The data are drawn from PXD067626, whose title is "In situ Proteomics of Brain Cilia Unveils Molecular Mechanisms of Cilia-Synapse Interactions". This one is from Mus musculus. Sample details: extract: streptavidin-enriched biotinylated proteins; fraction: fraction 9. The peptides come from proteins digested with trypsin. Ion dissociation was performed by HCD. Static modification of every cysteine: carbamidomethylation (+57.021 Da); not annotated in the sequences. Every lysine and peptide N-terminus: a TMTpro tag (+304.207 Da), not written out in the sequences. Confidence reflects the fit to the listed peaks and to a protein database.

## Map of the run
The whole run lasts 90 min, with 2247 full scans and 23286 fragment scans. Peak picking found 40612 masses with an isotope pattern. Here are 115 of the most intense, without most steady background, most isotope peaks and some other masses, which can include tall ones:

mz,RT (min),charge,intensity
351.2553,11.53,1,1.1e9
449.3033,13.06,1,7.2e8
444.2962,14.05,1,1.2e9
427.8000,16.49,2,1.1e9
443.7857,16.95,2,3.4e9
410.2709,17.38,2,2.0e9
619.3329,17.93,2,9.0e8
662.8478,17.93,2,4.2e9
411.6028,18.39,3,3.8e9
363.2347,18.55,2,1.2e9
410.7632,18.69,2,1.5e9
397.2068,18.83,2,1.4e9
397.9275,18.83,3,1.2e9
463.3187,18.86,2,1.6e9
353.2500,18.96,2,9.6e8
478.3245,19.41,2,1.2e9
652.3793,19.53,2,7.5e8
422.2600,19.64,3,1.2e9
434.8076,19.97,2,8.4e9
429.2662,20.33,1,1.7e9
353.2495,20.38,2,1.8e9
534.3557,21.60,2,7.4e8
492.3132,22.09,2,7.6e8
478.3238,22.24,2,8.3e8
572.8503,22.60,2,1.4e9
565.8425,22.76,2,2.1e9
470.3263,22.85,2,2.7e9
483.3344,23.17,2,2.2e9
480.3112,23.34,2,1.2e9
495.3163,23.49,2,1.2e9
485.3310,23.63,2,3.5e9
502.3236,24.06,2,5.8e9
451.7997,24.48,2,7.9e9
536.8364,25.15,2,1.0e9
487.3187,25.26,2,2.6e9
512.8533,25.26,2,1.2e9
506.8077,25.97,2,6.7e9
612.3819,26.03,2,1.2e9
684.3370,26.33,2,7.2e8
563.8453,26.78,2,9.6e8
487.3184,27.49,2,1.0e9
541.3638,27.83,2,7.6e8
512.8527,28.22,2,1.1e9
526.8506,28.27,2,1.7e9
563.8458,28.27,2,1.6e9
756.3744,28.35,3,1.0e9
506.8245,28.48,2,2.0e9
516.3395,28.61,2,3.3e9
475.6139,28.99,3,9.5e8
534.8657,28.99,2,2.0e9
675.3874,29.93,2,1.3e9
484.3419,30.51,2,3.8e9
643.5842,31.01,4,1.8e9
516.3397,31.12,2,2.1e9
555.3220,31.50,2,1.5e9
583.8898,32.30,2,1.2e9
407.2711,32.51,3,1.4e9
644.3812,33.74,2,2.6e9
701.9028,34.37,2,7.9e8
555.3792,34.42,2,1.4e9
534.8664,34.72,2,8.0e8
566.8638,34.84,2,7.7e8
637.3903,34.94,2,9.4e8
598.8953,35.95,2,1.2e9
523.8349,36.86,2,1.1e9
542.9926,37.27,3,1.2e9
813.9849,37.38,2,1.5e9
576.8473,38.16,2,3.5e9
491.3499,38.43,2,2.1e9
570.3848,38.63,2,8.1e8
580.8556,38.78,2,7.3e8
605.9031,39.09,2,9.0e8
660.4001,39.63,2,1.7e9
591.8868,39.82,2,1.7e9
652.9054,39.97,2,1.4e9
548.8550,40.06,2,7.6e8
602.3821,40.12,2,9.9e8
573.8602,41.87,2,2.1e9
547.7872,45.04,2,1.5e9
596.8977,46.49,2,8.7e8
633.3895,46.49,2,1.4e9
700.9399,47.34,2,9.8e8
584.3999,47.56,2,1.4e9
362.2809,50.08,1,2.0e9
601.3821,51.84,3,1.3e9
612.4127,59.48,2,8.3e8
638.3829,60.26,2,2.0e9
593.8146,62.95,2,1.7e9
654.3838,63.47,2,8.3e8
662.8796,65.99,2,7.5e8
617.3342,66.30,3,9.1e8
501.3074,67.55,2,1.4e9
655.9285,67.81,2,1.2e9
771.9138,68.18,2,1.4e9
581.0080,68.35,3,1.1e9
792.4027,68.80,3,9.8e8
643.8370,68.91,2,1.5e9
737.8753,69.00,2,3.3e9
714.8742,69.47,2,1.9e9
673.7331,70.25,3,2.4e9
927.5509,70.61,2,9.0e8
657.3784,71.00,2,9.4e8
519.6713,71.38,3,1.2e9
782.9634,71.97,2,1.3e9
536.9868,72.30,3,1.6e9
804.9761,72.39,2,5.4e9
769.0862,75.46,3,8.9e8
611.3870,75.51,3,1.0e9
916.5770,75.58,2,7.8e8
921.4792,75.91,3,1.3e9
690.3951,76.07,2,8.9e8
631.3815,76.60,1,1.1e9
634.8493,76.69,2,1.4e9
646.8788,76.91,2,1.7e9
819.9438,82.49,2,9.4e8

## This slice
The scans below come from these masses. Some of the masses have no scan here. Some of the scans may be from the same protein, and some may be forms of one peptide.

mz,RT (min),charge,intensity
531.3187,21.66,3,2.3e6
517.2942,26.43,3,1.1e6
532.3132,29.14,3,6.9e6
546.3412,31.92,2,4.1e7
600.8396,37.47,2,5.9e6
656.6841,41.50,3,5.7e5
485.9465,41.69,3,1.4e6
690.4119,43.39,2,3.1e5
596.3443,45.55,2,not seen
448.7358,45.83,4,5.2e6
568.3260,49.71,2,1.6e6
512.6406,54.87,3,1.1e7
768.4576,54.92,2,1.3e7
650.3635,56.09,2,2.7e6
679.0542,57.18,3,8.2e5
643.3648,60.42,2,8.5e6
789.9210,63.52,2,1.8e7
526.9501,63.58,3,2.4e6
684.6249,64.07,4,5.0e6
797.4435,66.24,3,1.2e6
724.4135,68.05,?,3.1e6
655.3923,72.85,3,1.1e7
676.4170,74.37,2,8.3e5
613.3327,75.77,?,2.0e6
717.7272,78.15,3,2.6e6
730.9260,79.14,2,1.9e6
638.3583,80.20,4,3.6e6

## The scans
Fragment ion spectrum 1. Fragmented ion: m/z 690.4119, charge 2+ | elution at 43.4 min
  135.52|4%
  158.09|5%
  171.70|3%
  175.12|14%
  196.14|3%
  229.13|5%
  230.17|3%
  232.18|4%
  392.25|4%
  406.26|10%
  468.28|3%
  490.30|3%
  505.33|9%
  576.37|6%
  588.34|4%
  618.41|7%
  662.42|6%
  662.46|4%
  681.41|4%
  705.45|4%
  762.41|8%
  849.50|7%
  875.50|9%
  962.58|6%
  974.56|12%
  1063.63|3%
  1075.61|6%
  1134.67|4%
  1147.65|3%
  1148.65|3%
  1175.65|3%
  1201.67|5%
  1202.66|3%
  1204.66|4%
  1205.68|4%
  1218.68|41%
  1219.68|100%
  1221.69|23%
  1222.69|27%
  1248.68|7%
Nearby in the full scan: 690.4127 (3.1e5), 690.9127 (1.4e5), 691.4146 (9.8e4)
Peak labels: y1 +R = 175.12, y6 = 588.34, y8 +SS = 762.41, y9 +L = 875.50, y10 +V = 974.56, b1 +T = 406.26, b2 +V = 505.33, b3 +L = 618.41, b4 +S = 705.45, b6 +SG = 849.50, b7 +L = 962.58, b8 +T = 1063.63, b9 +A = 1134.67, y1-NH3 = 158.09, y2-NH3 = 229.13, parent-H2O++ = 681.41
Peptide matches:
1. TVLSSGLTAAR (confidence 99%)
Protein: Casein kinase II subunit alpha' (Csnk2a2, O54833)

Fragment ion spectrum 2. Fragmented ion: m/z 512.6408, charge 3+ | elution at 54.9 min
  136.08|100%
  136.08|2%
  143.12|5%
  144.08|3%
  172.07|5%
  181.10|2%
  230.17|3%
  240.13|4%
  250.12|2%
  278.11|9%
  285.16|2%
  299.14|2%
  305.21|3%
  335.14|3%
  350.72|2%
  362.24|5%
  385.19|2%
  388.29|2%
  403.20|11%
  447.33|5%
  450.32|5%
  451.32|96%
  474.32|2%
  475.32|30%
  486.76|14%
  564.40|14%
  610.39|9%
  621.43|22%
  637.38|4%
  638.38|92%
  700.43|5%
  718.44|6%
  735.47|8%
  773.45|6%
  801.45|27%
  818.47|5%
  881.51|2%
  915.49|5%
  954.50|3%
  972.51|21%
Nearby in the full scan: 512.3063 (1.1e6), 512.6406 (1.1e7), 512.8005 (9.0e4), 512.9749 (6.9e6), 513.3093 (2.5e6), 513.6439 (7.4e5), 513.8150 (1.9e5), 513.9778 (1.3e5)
Peak labels: y1 +K = 451.32, y2 +L = 564.40, y3 +G = 621.43, y4 +N = 735.47, b1 +G = 362.24, b2 +L = 475.32, b3 +Y = 638.38, b4 +Y = 801.45, b5 +N = 915.49, b6 +G = 972.51, y4-NH3 = 718.44, y5-NH3 = 881.51, b6-H2O = 954.50, a2 = 447.33, a3 = 610.39, a4 = 773.45, NG-CO internal = 144.08, NG internal = 172.07, YN-CO internal = 250.12, YN internal = 278.11, NGL internal = 285.16, YNG internal = 335.14, imm(Y) = 136.08, cleaved tag = 305.21
Peptide matches:
1. GLYYNGLK (confidence 99%)
Protein: Neurexin-2 (Nrxn2, E9Q7X7) (or a close relative)

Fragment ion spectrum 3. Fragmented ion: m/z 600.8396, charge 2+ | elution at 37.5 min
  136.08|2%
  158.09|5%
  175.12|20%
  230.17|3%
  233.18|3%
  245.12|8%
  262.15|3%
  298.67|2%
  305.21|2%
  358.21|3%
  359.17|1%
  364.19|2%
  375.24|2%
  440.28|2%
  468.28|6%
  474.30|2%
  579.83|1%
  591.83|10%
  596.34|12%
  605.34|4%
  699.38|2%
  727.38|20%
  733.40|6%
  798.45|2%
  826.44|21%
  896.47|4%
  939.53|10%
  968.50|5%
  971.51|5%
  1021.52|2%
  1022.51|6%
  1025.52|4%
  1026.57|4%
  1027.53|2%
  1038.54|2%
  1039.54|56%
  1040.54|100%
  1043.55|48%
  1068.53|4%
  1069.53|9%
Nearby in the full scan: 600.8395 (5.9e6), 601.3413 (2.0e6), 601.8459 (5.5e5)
Peak labels: y1 +R = 175.12, y2 +S = 262.15, y3 +I = 375.24, y4 +V = 474.30, y5 +M = 605.34, y6 +Q = 733.40, b1 +Y = 468.28, b2 +Q = 596.34, b3 +M = 727.38, b4 +V = 826.44, b5 +I = 939.53, b6 +S = 1026.57, y1-NH3 = 158.09, y2-NH3 = 245.12, y3-NH3 = 358.21, a1 = 440.28, a3 = 699.38, a4 = 798.45, parent-H2O++ = 591.83, QMV internal = 359.17, imm(Y) = 136.08, cleaved tag = 305.21
Peptide matches:
1. YQMVISR (confidence 99%)
Protein: EPM2A-interacting protein 1 (Epm2aip1, Q8VEH5)

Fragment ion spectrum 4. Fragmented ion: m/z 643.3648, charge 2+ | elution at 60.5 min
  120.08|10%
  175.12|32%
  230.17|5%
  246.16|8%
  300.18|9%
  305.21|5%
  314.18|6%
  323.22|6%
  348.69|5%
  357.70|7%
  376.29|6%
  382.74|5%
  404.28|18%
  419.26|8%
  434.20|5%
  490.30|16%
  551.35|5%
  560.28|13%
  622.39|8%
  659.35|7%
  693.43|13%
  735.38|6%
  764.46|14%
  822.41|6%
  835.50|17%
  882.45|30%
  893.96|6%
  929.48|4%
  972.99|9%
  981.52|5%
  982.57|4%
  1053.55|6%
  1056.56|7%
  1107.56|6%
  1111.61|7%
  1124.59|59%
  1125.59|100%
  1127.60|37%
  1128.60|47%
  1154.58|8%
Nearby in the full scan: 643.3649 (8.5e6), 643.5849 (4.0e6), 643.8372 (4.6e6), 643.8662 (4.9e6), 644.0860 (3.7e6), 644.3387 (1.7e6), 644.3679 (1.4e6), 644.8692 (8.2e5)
Peak labels: y1 +R = 175.12, y7 = 735.38, y8 +F = 882.45, b1 +V = 404.28, b2 +F = 551.35, b3 +A = 622.39, b4 +A = 693.43, b5 +A = 764.46, b6 +A = 835.50, b7 +F = 982.57, b8 +E = 1111.61, y3-NH3 = 434.20, a1 = 376.29, imm(F) = 120.08, cleaved tag = 305.21
Peptide matches:
1. VFAAAAFER (confidence 99%)
Protein: EPM2A-interacting protein 1 (Epm2aip1, Q8VEH5)

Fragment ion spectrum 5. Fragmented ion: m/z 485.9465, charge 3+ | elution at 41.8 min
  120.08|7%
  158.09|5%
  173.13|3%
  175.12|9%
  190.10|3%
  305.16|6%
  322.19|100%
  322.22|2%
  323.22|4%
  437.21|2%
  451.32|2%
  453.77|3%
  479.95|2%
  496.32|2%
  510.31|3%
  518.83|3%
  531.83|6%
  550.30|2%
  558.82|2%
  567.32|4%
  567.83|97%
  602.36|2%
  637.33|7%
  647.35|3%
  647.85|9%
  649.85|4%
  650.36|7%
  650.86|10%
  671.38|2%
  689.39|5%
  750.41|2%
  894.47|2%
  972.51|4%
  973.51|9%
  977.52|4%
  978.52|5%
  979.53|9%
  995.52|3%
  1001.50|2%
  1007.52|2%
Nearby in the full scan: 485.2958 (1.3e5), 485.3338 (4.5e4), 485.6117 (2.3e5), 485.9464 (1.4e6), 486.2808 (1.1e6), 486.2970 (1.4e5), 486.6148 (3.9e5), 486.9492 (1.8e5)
Peak labels: y1 +R = 175.12, y2 +F = 322.19, y3 +D = 437.21, y4 +L = 550.30, y5 +S = 637.33, y6 +I = 750.41, y8 +GS = 894.47, y9 +T = 995.52, b6++ = 453.77, b7++ +L = 510.31, b8++ +D = 567.83, y1-NH3 = 158.09, y2-NH3 = 305.16, b3-NH3 = 602.36, b4-NH3 = 689.39, b8-H2O++ = 558.82, parent-H2O+++ = 479.95, imm(F) = 120.08
Peptide matches:
1. RTGSISLDFR (confidence 99%)
Protein: Neurexin-2 (Nrxn2, E9Q7X7)

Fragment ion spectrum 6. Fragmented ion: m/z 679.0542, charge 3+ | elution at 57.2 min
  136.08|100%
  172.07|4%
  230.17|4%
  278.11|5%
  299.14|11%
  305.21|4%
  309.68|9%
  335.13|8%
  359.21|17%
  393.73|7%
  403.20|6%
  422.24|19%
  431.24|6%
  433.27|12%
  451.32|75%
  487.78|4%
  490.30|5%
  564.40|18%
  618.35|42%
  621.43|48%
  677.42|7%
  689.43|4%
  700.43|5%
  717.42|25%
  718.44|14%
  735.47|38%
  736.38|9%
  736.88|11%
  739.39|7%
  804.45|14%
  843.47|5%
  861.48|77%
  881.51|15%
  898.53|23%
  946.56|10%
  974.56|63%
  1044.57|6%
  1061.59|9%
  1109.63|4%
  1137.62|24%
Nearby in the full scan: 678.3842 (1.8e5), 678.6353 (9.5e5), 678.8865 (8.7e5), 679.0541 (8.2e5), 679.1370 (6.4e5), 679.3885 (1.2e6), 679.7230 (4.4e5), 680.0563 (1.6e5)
Compared with scan 2, this peptide measures about 499.24 Da heavier. Recurring here: that scan's y1, y2, y3 and y4. Moved by the same mass: scan 2's b1 to 861.48 (b6 here), b2 to 974.56 (b7 here), b3 to 1137.62 (b8 here).
Peak labels: y1 +K = 451.32, y2 +L = 564.40, y3 +G = 621.43, y4 +N = 735.47, y5 +Y = 898.53, y6 +Y = 1061.59, b1 +Q = 433.27, b2 +G = 490.30, b3 +Q = 618.35, b4 +V = 717.42, b5 +S = 804.45, b6 +G = 861.48, b7 +L = 974.56, b8 +Y = 1137.62, y4-NH3 = 718.44, y5-NH3 = 881.51, y6-NH3 = 1044.57, b6-H2O = 843.47, a4 = 689.43, a7 = 946.56, a8 = 1109.63, NG internal = 172.07, YN internal = 278.11, YNG internal = 335.13, imm(Y) = 136.08, cleaved tag = 305.21
Peptide matches:
1. QGQVSGLYYNGLK (confidence 99%)
Protein: Neurexin-2 (Nrxn2, E9Q7X7)

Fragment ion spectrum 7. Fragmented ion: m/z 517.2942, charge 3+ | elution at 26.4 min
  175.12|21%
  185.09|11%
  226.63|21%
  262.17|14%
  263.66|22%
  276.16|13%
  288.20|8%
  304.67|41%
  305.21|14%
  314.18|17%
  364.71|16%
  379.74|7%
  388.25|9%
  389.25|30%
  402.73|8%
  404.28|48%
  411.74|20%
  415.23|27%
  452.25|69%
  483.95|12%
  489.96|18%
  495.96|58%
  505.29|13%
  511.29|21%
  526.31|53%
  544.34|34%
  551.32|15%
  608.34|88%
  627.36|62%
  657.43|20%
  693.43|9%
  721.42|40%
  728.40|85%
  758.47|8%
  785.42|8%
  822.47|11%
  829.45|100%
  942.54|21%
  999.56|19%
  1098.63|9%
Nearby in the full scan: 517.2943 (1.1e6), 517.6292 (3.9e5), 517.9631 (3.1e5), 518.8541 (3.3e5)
Peak labels: y1 +R = 175.12, y2 +L = 288.20, y3 +T = 389.25, y4 +H = 526.31, y4++ = 263.66, y5 +T = 627.36, y5++ = 314.18, y6 +T = 728.40, y6++ = 364.71, y7 +T = 829.45, y7++ = 415.23, y8 +L = 942.54, y9 +G = 999.56, y10 +V = 1098.63, b1 +M(ox) = 452.25, b2 +V = 551.32, b3 +G = 608.34, b4 +L = 721.42, b5 +T = 822.47, b3-CH4SO = 544.34, b4-CH4SO = 657.43, b5-CH4SO = 758.47, a4 = 693.43, parent-CH4SO+++ = 495.96, parent-H2O+++ = 511.29, cleaved tag = 305.21
Peptide matches:
1. M(ox)VGLTTTHTLR (confidence 99%)
Protein: EPM2A-interacting protein 1 (Epm2aip1, Q8VEH5)

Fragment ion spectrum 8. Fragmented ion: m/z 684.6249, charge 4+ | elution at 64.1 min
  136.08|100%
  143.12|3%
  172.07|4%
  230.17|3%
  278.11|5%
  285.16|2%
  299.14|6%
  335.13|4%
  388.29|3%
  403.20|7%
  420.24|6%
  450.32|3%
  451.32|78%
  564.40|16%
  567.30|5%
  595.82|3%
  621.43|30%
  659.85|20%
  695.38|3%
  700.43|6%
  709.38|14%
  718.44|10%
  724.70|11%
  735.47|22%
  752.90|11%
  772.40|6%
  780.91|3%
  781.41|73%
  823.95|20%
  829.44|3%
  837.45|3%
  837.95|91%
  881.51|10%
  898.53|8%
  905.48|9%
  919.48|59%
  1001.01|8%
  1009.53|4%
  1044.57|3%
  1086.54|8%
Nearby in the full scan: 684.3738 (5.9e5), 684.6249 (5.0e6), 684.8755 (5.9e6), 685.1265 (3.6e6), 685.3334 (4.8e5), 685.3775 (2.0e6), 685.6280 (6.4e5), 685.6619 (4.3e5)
Against scan 6, the neutral mass is about 700.33 Da heavier. Shared peaks include that scan's y1, y2, y3, y4 and y5.
Peak labels: y1 +K = 451.32, y2 +L = 564.40, y3 +G = 621.43, y4 +N = 735.47, y5 +Y = 898.53, b1 +D = 420.24, b7++ = 567.30, b8++ +G = 595.82, b9++ +Q = 659.85, b10++ +V = 709.38, b11++ +S = 752.90, b12++ +G = 781.41, b13++ +L = 837.95, b14++ +Y = 919.48, b15++ +Y = 1001.01, b17++ +NG = 1086.54, y4-NH3 = 718.44, y5-NH3 = 881.51, y6-NH3 = 1044.57, b12-H2O++ = 772.40, b13-NH3++ = 829.44, NG internal = 172.07, YN internal = 278.11, GQV internal = 285.16, YNG internal = 335.13, imm(Y) = 136.08
Peptide matches:
1. DQGRPFQGQVSGLYYNGLK (confidence 99%)
Protein: Neurexin-2 (Nrxn2, E9Q7X7)

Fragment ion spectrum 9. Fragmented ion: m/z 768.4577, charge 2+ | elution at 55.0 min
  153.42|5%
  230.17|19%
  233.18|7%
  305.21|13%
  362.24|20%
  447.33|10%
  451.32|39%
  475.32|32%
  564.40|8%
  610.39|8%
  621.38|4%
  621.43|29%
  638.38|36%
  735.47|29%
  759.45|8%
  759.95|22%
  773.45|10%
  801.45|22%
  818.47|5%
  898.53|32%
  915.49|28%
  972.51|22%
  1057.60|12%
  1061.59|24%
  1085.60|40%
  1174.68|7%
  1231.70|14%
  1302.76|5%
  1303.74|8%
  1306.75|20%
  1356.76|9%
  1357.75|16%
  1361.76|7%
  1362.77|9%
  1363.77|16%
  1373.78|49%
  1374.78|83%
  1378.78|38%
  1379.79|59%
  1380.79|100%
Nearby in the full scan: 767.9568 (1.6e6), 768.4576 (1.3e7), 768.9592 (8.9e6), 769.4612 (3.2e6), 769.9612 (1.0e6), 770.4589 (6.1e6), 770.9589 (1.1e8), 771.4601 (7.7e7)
Same neutral mass as scan 2, in a different charge state and at about the same time. Recurring here: that scan's b3, b4, b5, b6, y1, y2, y3 and y4.
Peak labels: y1 +K = 451.32, y2 +L = 564.40, y3 +G = 621.43, y4 +N = 735.47, y5 +Y = 898.53, y6 +Y = 1061.59, y7 +L = 1174.68, b1 +G = 362.24, b2 +L = 475.32, b3 +Y = 638.38, b4 +Y = 801.45, b5 +N = 915.49, b6 +G = 972.51, b7 +L = 1085.60, a2 = 447.33, a3 = 610.39, a4 = 773.45, a7 = 1057.60, parent-H2O++ = 759.45, parent-NH3++ = 759.95, cleaved tag = 305.21
Peptide matches:
1. GLYYNGLK (confidence 99%)
Protein: Neurexin-2 (Nrxn2, E9Q7X7) (or a close relative)

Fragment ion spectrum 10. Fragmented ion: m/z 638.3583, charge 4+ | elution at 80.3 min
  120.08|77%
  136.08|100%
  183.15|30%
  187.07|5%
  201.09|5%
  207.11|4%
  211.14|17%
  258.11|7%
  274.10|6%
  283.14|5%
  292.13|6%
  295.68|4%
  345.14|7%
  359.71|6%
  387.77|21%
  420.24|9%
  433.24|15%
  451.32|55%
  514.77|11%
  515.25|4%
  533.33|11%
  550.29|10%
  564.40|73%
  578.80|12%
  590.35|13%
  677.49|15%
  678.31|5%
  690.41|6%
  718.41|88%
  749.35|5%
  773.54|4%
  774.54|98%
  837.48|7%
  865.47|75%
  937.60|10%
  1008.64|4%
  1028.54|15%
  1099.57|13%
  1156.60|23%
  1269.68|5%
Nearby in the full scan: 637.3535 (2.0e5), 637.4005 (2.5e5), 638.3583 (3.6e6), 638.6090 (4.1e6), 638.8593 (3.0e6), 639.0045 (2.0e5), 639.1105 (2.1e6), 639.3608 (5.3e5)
Peak labels: y1 +K = 451.32, y2 +I = 564.40, y3 +I = 677.49, y4 +P = 774.54, y4++ = 387.77, y5 +Y = 937.60, y6 +A = 1008.64, b1 +D = 420.24, b2 +L = 533.33, b3 +G = 590.35, b4 +Q = 718.41, b5 +F = 865.47, b6 +Y = 1028.54, b7 +A = 1099.57, b8 +G = 1156.60, b9 +L = 1269.68, a4 = 690.41, a5 = 837.48, PI-CO internal = 183.15, GE internal = 187.07, EA internal = 201.09, PI internal = 211.14, GEA internal = 258.11, SGE internal = 274.10, YAG internal = 292.13, SGEA internal = 345.14, imm(F) = 120.08, imm(Y) = 136.08
Peptide matches:
1. DLGQFYAGLSGEAYPIIK (confidence 99%)
Protein: EPM2A-interacting protein 1 (Epm2aip1, Q8VEH5)

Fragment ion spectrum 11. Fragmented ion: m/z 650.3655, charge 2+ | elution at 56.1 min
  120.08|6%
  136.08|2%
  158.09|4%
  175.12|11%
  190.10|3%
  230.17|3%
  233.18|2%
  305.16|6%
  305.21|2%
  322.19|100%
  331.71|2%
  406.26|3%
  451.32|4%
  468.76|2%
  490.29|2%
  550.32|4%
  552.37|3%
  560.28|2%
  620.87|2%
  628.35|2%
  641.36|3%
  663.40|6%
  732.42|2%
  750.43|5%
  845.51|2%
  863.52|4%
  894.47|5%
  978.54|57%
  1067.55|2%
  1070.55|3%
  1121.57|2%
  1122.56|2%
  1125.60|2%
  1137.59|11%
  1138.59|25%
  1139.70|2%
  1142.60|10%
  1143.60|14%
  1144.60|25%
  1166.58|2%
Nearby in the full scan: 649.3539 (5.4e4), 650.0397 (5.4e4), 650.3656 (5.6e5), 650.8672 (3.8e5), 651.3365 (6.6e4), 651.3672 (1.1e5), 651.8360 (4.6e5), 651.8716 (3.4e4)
Against scan 5, this peptide measures about 156.10 Da lighter. Shared peaks include that scan's y1, y2 and y8.
Peak labels: y1 +R = 175.12, y2 +F = 322.19, y8 = 894.47, b1 +T = 406.26, b3 +GS = 550.32, b4 +I = 663.40, b5 +S = 750.43, b6 +L = 863.52, b7 +D = 978.54, b8 +F = 1125.60, y1-NH3 = 158.09, y2-NH3 = 305.16, b5-H2O = 732.42, b6-H2O = 845.51, parent-H2O++ = 641.36, imm(F) = 120.08, cleaved tag = 305.21
Peptide matches:
1. TGSISLDFR (confidence 99%)
Protein: Neurexin-2 (Nrxn2, E9Q7X7)

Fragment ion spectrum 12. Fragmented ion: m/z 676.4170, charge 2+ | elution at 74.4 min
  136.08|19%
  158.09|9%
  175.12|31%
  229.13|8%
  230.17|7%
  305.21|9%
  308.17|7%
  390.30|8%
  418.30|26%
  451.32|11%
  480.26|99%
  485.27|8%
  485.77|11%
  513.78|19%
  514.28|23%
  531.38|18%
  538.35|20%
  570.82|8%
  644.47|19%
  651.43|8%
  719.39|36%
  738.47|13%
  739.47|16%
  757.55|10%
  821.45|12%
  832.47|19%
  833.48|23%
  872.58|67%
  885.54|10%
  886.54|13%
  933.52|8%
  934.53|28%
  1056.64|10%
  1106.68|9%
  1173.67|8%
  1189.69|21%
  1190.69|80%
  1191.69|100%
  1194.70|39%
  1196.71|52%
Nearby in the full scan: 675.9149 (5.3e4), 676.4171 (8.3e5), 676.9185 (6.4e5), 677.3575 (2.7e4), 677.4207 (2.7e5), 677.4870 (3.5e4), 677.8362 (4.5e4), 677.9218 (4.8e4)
Peak labels: y1 +R = 175.12, y4 +YAA = 480.26, y7 +LID = 821.45, y8 +L = 934.53, b1 +L = 418.30, b2 +L = 531.38, b3 +L = 644.47, b4 +I = 757.55, b5 +D = 872.58, b7 +YA = 1106.68, y1-NH3 = 158.09, y2-NH3 = 229.13, a1 = 390.30, imm(Y) = 136.08, cleaved tag = 305.21
Peptide matches:
1. LLLIDYAAR (confidence 99%)
Protein: Plexin-A3 (Plxna3, P70208)

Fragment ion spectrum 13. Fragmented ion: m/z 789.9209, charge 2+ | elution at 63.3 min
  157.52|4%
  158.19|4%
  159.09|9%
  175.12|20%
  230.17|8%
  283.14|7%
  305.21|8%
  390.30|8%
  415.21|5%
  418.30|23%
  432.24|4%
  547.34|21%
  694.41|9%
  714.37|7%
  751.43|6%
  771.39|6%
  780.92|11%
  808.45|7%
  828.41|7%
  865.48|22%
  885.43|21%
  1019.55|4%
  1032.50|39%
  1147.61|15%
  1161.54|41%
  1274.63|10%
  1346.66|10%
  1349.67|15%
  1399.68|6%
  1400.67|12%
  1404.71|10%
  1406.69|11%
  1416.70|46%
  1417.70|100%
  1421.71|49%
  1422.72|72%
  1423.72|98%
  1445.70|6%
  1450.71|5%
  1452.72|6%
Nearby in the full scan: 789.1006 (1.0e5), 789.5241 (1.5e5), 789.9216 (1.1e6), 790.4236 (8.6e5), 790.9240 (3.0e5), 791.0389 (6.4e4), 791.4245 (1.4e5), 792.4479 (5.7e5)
Peak labels: y1 +R = 175.12, y3 +WA = 432.24, y6 +PGQ = 714.37, y7 +G = 771.39, y8 +G = 828.41, y9 +G = 885.43, y10 +F = 1032.50, y11 +E = 1161.54, b1 +L = 418.30, b2 +E = 547.34, b3 +F = 694.41, b4 +G = 751.43, b5 +G = 808.45, b6 +G = 865.48, b8 +PG = 1019.55, b9 +Q = 1147.61, y3-NH3 = 415.21, a1 = 390.30, parent-H2O++ = 780.92, PGQ internal = 283.14, imm(W) = 159.09, cleaved tag = 305.21
Peptide matches:
1. LEFGGGPGQWAR (confidence 99%)
Protein: Neurexin-2 (Nrxn2, E9Q7X7)

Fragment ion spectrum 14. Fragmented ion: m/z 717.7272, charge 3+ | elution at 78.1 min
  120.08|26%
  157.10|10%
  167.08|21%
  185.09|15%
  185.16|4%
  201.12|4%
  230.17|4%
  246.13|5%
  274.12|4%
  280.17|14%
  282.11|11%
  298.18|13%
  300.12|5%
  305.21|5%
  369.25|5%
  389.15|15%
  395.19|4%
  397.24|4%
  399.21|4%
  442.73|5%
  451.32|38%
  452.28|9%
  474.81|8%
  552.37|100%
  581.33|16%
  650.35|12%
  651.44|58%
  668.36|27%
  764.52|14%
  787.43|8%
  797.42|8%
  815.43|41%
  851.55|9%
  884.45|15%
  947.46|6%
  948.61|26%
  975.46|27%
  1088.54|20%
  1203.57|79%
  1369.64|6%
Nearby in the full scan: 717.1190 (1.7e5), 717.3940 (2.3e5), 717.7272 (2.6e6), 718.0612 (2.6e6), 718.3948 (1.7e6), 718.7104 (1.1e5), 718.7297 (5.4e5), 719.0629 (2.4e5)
Peak labels: y1 +K = 451.32, y2 +T = 552.37, y3 +V = 651.44, y4 +L = 764.52, y5 +S = 851.55, y6 +P = 948.61, y6++ = 474.81, b1 +F = 452.28, b2 +E = 581.33, b3 +S = 668.36, b4 +F = 815.43, b5 +C = 975.46, b6 +L = 1088.54, b7 +D = 1203.57, b3-H2O = 650.35, b4-H2O = 797.42, b9-H2O = 1369.64, a4 = 787.43, a5 = 947.46, PS-CO internal = 157.10, PS-H2O internal = 167.08, PS internal = 185.09, SL internal = 201.12, CL-CO internal = 246.13, CL internal = 274.12, PSL-H2O internal = 280.17, DPS-H2O internal = 282.11, PSL internal = 298.18, DPS internal = 300.12, CLD internal = 389.15, PSLV internal = 397.24, imm(F) = 120.08, cleaved tag = 305.21
Peptide matches:
1. FESFCLDPSLVTK (confidence 99%)
Protein: Signal recognition particle subunit SRP68 (Srp68, Q8BMA6)

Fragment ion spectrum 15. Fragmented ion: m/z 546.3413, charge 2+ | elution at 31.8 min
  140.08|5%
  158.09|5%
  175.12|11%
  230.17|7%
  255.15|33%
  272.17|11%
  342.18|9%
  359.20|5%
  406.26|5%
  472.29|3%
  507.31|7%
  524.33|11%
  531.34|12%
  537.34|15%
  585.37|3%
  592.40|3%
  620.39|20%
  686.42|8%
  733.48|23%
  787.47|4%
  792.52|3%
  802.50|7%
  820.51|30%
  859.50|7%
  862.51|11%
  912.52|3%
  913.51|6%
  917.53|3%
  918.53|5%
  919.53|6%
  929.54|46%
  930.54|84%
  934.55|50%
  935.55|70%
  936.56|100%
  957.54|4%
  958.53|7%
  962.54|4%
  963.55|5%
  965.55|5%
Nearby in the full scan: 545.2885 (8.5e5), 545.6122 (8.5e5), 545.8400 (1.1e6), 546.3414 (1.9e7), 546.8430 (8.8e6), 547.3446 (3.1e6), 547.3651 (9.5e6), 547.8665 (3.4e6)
Peak labels: y1 +R = 175.12, y2 +P = 272.17, y3 +S = 359.20, y4 +L = 472.29, y5 +L = 585.37, y6 +T = 686.42, b1 +T = 406.26, b2 +T = 507.31, b3 +L = 620.39, b4 +L = 733.48, b5 +S = 820.51, y1-NH3 = 158.09, y2-NH3 = 255.15, y3-NH3 = 342.18, b5-H2O = 802.50, a3 = 592.40, a5 = 792.52, parent-H2O++ = 537.34
Peptide matches:
1. TTLLSPR (confidence 99%)
Protein: Neurexin-2 (Nrxn2, E9Q7X7) (or a close relative)

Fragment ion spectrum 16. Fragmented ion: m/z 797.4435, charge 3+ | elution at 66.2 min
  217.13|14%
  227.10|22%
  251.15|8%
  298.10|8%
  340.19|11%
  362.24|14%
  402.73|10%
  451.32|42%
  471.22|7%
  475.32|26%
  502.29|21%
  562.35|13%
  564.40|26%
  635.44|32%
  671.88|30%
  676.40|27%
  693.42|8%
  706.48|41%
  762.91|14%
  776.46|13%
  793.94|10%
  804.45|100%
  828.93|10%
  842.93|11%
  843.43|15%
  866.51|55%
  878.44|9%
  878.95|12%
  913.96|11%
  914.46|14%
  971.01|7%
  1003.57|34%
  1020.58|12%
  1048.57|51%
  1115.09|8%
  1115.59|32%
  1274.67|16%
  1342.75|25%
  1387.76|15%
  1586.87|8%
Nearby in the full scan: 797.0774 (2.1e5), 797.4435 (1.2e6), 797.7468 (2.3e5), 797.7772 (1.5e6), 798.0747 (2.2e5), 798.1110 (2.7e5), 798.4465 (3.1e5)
Peak labels: y1 +K = 451.32, y2 +L = 564.40, y3 +A = 635.44, y4 +A = 706.48, y5 +C = 866.51, y6 +H = 1003.57, y6++ = 502.29, y9 +PEL = 1342.75, y9++ = 671.88, y11 +PF = 1586.87, y11++ = 793.94, b1 +G = 362.24, b2 +I = 475.32, b3 +S = 562.35, b4 +N = 676.40, b5 +Q = 804.45, b7 +PF = 1048.57, b9 +PE = 1274.67, b10 +L = 1387.76, b11++ +H = 762.91, b12++ +C = 842.93, b13++ +A = 878.44, b14++ +A = 913.96, a5 = 776.46, a7 = 1020.58, PE internal = 227.10, LH internal = 251.15, HC internal = 298.10, PEL internal = 340.19, PFPE internal = 471.22, b12++ isotope = 843.43, b13++ isotope = 878.95, b14++ isotope = 914.46
Peptide matches:
1. GISNQPFPELHCAALK (confidence 99%)
Protein: 26S proteasome non-ATPase regulatory subunit 5 (Psmd5, Q8BJY1)

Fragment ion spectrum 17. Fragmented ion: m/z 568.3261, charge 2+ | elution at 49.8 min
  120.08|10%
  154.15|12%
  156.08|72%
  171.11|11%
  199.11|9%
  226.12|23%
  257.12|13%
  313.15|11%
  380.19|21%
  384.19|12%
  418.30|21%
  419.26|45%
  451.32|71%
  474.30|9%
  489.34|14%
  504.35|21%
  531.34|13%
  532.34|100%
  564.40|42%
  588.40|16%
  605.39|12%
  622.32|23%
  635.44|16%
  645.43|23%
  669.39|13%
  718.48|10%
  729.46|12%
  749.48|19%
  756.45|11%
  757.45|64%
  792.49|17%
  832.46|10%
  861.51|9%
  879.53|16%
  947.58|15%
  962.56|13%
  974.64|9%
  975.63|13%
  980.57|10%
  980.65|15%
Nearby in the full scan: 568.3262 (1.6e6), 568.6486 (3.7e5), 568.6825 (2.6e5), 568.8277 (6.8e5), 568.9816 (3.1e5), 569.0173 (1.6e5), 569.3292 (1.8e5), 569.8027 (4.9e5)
Peak labels: y1 +H = 156.08, y2 +T = 257.12, b1 +L = 418.30, b2 +A = 489.34, b3 +V = 588.40, b4 +G = 645.43, b5 +F = 792.49, b6 +S = 879.53, b7 +T = 980.57, b6-H2O = 861.51, b7-H2O = 962.56, imm(F) = 120.08
Peptide matches:
1. LAVGFSTH (confidence 99%)
Protein: Neurexin-2 (Nrxn2, E9Q7X7)

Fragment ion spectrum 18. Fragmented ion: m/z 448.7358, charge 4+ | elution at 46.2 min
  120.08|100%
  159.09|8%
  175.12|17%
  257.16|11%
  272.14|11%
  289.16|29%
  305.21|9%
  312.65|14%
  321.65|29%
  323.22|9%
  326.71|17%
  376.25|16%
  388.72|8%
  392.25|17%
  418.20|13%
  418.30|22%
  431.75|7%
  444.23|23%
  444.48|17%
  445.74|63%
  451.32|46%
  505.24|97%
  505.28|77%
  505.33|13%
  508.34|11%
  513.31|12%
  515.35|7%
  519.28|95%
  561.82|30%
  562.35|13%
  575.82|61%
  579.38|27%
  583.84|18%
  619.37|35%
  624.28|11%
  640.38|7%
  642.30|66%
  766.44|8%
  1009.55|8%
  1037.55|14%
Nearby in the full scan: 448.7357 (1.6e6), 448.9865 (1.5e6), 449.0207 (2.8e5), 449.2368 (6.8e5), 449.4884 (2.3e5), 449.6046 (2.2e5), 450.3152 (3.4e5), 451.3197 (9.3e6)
Peak labels: y1 +R = 175.12, y2 +N = 289.16, y3 +E = 418.20, y4 +S = 505.24, y5 +H = 642.30, y5++ = 321.65, b3++ +RWE = 388.72, b4++ +N = 445.74, b5 +F = 1037.55, b5++ = 519.28, b6++ +I = 575.82, y2-NH3 = 272.14, y5-H2O = 624.28, y5-H2O++ = 312.65, a5 = 1009.55, parent-H2O++++ = 444.23, parent-NH3++++ = 444.48, imm(F) = 120.08, imm(W) = 159.09, cleaved tag = 305.21
Peptide matches:
1. RWENFIHSENR (confidence 99%)
Protein: Casein kinase II subunit alpha' (Csnk2a2, O54833)

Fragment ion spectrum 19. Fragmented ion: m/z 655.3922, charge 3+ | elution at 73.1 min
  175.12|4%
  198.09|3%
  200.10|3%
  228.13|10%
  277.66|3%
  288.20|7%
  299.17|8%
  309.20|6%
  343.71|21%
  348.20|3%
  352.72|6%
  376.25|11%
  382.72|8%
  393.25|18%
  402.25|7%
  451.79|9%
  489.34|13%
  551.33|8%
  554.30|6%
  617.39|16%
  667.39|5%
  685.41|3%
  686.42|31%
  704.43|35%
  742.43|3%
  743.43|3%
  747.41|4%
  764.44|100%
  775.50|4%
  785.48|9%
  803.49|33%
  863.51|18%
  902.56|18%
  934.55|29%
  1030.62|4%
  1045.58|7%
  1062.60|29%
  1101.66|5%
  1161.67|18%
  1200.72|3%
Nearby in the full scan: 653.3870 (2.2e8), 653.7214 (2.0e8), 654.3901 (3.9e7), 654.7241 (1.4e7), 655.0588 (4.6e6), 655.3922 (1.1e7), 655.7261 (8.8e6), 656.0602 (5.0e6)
Peak labels: y1 +R = 175.12, y2 +L = 288.20, y4 +HE = 554.30, y4++ = 277.66, y5 +L = 667.39, y6 +P = 764.44, y6++ = 382.72, y7 +V = 863.51, y8 +A = 934.55, y9 +Q = 1062.60, y10 +V = 1161.67, b1 +A = 376.25, b2 +L = 489.34, b3 +Q = 617.39, b4 +S = 704.43, b5 +V = 803.49, b6 +V = 902.56, b7 +Q = 1030.62, b8 +A = 1101.66, b9 +V = 1200.72, y6-NH3 = 747.41, y9-NH3 = 1045.58, b4-H2O = 686.42, b5-H2O = 785.48, a5 = 775.50, QA internal = 200.10, VQ internal = 228.13, VQA internal = 299.17, PLH internal = 348.20
Peptide matches:
1. ALQSVVQAVPLHELR (confidence 99%)
Protein: 26S proteasome non-ATPase regulatory subunit 5 (Psmd5, Q8BJY1)

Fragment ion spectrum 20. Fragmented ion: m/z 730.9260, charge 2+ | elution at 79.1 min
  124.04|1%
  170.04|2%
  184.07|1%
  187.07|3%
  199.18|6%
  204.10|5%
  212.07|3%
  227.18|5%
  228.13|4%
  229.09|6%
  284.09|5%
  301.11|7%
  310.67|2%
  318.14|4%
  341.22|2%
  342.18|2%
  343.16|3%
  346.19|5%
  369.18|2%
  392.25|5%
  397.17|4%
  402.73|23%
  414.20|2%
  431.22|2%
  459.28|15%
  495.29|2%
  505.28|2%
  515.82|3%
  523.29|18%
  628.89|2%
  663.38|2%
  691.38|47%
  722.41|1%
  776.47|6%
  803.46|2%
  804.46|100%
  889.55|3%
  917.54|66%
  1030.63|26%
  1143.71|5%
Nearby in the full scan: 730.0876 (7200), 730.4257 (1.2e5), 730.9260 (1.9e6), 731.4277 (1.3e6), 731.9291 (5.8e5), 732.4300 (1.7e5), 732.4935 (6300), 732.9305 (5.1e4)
Peak labels: y2 +NA = 204.10, y3 +N = 318.14, y4 +I = 431.22, b1 +S = 392.25, b2 +M = 523.29, b4 +PA = 691.38, b5 +L = 804.46, b6 +I = 917.54, b7 +I = 1030.63, b8 +I = 1143.71, y2-NH3 = 187.07, y3-NH3 = 301.11, y4-NH3 = 414.20, b2-H2O = 505.28, a2 = 495.29, a4 = 663.38, a5 = 776.47, a6 = 889.55, parent-NH3++ = 722.41, LI-CO internal = 199.18, LI internal = 227.18, IN internal = 228.13, NN internal = 229.09, IIN internal = 341.22, INN internal = 342.18
Peptide matches:
1. SMPALIIINNA (confidence 99%)
Protein: Trafficking protein particle complex 8 (Trappc8, A0A286YCX6)

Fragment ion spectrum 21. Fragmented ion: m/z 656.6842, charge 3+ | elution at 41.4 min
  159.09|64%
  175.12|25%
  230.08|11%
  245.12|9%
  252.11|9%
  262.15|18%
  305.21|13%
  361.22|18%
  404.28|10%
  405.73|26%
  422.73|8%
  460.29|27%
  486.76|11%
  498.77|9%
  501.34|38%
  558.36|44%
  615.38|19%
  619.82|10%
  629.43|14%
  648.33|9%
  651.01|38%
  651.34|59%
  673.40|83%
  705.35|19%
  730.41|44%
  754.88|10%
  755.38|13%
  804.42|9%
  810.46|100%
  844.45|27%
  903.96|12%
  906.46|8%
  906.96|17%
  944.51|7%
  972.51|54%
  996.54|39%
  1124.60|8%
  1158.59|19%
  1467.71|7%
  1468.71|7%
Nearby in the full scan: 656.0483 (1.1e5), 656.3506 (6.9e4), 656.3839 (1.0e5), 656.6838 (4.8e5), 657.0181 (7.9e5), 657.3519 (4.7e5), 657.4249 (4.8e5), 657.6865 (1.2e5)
Peak labels: y1 +R = 175.12, y2 +S = 262.15, y3 +V = 361.22, y4 +V = 460.29, y6 +NV = 673.40, y7 +H = 810.46, y7++ = 405.73, y8 +W = 996.54, y8++ = 498.77, y9 +Q = 1124.60, y10++ +N = 619.82, y12 +ND = 1467.71, b2 +PV = 501.34, b3 +N = 615.38, b4 +D = 730.41, b5 +N = 844.45, b6 +Q = 972.51, b7 +W = 1158.59, b8++ +H = 648.33, b9++ +N = 705.35, b10++ +V = 754.88, b11++ +V = 804.42, y2-NH3 = 245.12, a6 = 944.51, parent-NH3+++ = 651.01, ND internal = 230.08, HN internal = 252.11, imm(W) = 159.09, cleaved tag = 305.21, parent-NH3+++ isotope = 651.34, b10++ isotope = 755.38, y12 isotope = 1468.71
Peptide matches:
1. PVNDNQWHNVVVSR (confidence 99%)
Protein: Neurexin-2 (Nrxn2, E9Q7X7)

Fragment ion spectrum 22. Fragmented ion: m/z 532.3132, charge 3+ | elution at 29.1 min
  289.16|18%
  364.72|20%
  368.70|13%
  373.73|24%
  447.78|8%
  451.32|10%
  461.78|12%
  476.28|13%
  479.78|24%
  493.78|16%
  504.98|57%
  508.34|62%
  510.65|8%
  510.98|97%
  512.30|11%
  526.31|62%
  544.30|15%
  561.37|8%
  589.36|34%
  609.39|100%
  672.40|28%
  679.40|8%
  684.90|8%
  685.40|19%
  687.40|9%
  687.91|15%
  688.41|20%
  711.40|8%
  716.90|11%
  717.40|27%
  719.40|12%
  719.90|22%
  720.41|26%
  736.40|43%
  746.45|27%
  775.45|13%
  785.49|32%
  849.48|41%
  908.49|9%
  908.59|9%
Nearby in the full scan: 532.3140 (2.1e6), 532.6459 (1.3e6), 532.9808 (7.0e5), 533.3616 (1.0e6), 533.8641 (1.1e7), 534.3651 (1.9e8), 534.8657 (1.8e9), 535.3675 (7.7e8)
Peak labels: y1 +K = 451.32, y2 +G = 508.34, y3 +T = 609.39, y4 +H = 746.45, y4++ = 373.73, b2 +NG = 476.28, b3 +L = 589.36, b4 +M(ox) = 736.40, b5 +L = 849.48, b6++ +H = 493.78, b7++ +T = 544.30, y4-H2O++ = 364.72, b4-CH4SO = 672.40, b5-CH4SO = 785.49, a3 = 561.37, parent-CH4SO+++ = 510.98, parent-H2O+++ = 526.31
Peptide matches:
1. NGLM(ox)LHTGK (confidence 99%)
Protein: Neurexin-2 (Nrxn2, E9Q7X7) (or a close relative)

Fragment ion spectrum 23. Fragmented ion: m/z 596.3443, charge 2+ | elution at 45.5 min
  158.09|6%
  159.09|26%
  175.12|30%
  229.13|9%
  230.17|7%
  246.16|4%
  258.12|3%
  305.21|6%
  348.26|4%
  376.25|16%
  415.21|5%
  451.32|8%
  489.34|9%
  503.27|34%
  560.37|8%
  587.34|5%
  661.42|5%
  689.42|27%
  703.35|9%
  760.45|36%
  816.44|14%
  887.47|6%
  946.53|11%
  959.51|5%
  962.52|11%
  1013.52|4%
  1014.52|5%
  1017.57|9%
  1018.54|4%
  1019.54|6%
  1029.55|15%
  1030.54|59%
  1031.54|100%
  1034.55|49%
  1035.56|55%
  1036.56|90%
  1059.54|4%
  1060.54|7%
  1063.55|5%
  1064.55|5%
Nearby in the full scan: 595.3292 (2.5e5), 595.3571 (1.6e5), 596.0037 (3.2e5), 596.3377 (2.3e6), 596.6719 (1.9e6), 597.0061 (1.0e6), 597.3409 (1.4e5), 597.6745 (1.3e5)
Peak labels: y1 +R = 175.12, y2 +A = 246.16, y4 +AW = 503.27, y7 +EAL = 816.44, b1 +A = 376.25, b4 +EAL = 689.42, b5 +A = 760.45, b6 +W = 946.53, b7 +A = 1017.57, y1-NH3 = 158.09, y2-NH3 = 229.13, y3-NH3 = 415.21, a1 = 348.26, a4 = 661.42, parent-H2O++ = 587.34, imm(W) = 159.09, cleaved tag = 305.21
Peptide matches:
1. AEALAWAR (confidence 95%)
Protein: Chromosome transmission fidelity protein 18 homolog (Chtf18, Q8BIW9)

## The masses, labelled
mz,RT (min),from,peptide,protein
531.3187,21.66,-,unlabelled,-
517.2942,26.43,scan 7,M(ox)VGLTTTHTLR,Epm2aip1
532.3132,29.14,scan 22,NGLM(ox)LHTGK,Nrxn2 (or a close relative)
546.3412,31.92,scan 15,TTLLSPR,Nrxn2 (or a close relative)
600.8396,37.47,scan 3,YQMVISR,Epm2aip1
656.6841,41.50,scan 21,PVNDNQWHNVVVSR,Nrxn2
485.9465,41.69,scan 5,RTGSISLDFR,Nrxn2
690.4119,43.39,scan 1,TVLSSGLTAAR,Csnk2a2
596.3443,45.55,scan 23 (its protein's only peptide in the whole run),AEALAWAR,Chtf18 (rests on one peptide)
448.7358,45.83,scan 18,RWENFIHSENR,Csnk2a2
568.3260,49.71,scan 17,LAVGFSTH,Nrxn2
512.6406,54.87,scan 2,GLYYNGLK,Nrxn2 (or a close relative)
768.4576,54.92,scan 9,GLYYNGLK,Nrxn2 (or a close relative)
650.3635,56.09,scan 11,TGSISLDFR,Nrxn2
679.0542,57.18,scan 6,QGQVSGLYYNGLK,Nrxn2
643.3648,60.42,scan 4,VFAAAAFER,Epm2aip1
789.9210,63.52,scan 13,LEFGGGPGQWAR,Nrxn2
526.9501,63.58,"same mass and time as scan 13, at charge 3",LEFGGGPGQWAR,Nrxn2
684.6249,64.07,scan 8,DQGRPFQGQVSGLYYNGLK,Nrxn2
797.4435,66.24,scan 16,GISNQPFPELHCAALK,Psmd5
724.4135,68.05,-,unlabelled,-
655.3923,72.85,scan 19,ALQSVVQAVPLHELR,Psmd5
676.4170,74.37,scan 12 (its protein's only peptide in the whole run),LLLIDYAAR,Plxna3 (rests on one peptide)
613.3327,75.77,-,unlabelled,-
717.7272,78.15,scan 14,FESFCLDPSLVTK,Srp68
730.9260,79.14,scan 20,SMPALIIINNA,Trappc8
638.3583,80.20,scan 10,DLGQFYAGLSGEAYPIIK,Epm2aip1

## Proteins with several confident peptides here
- Scans 1 and 18: 2 peptides of Casein kinase II subunit alpha' (Csnk2a2, O54833). These scans cover residues 281-291 and 340-350 of its 350 residues.
- Scans 2, 5, 6, 8, 9, 11, 13, 15, 17, 21 and 22: 10 peptides of Neurexin-2 (Nrxn2, E9Q7X7). These scans cover residues 29-40, 324-332, 513-522, 995-1008, 1165-1172, 1301-1319 and 1524-1530 of its 1710 residues. 3 of the peptides could also come from a close relative.
- Scans 3, 4, 7 and 10: 4 peptides of EPM2A-interacting protein 1 (Epm2aip1, Q8VEH5). These scans cover residues 242-252, 404-412, 461-467 and 525-542 of its 606 residues.
- Scans 16 and 19: 2 peptides of 26S proteasome non-ATPase regulatory subunit 5 (Psmd5, Q8BJY1). These scans cover residues 24-38 and 401-416 of its 504 residues.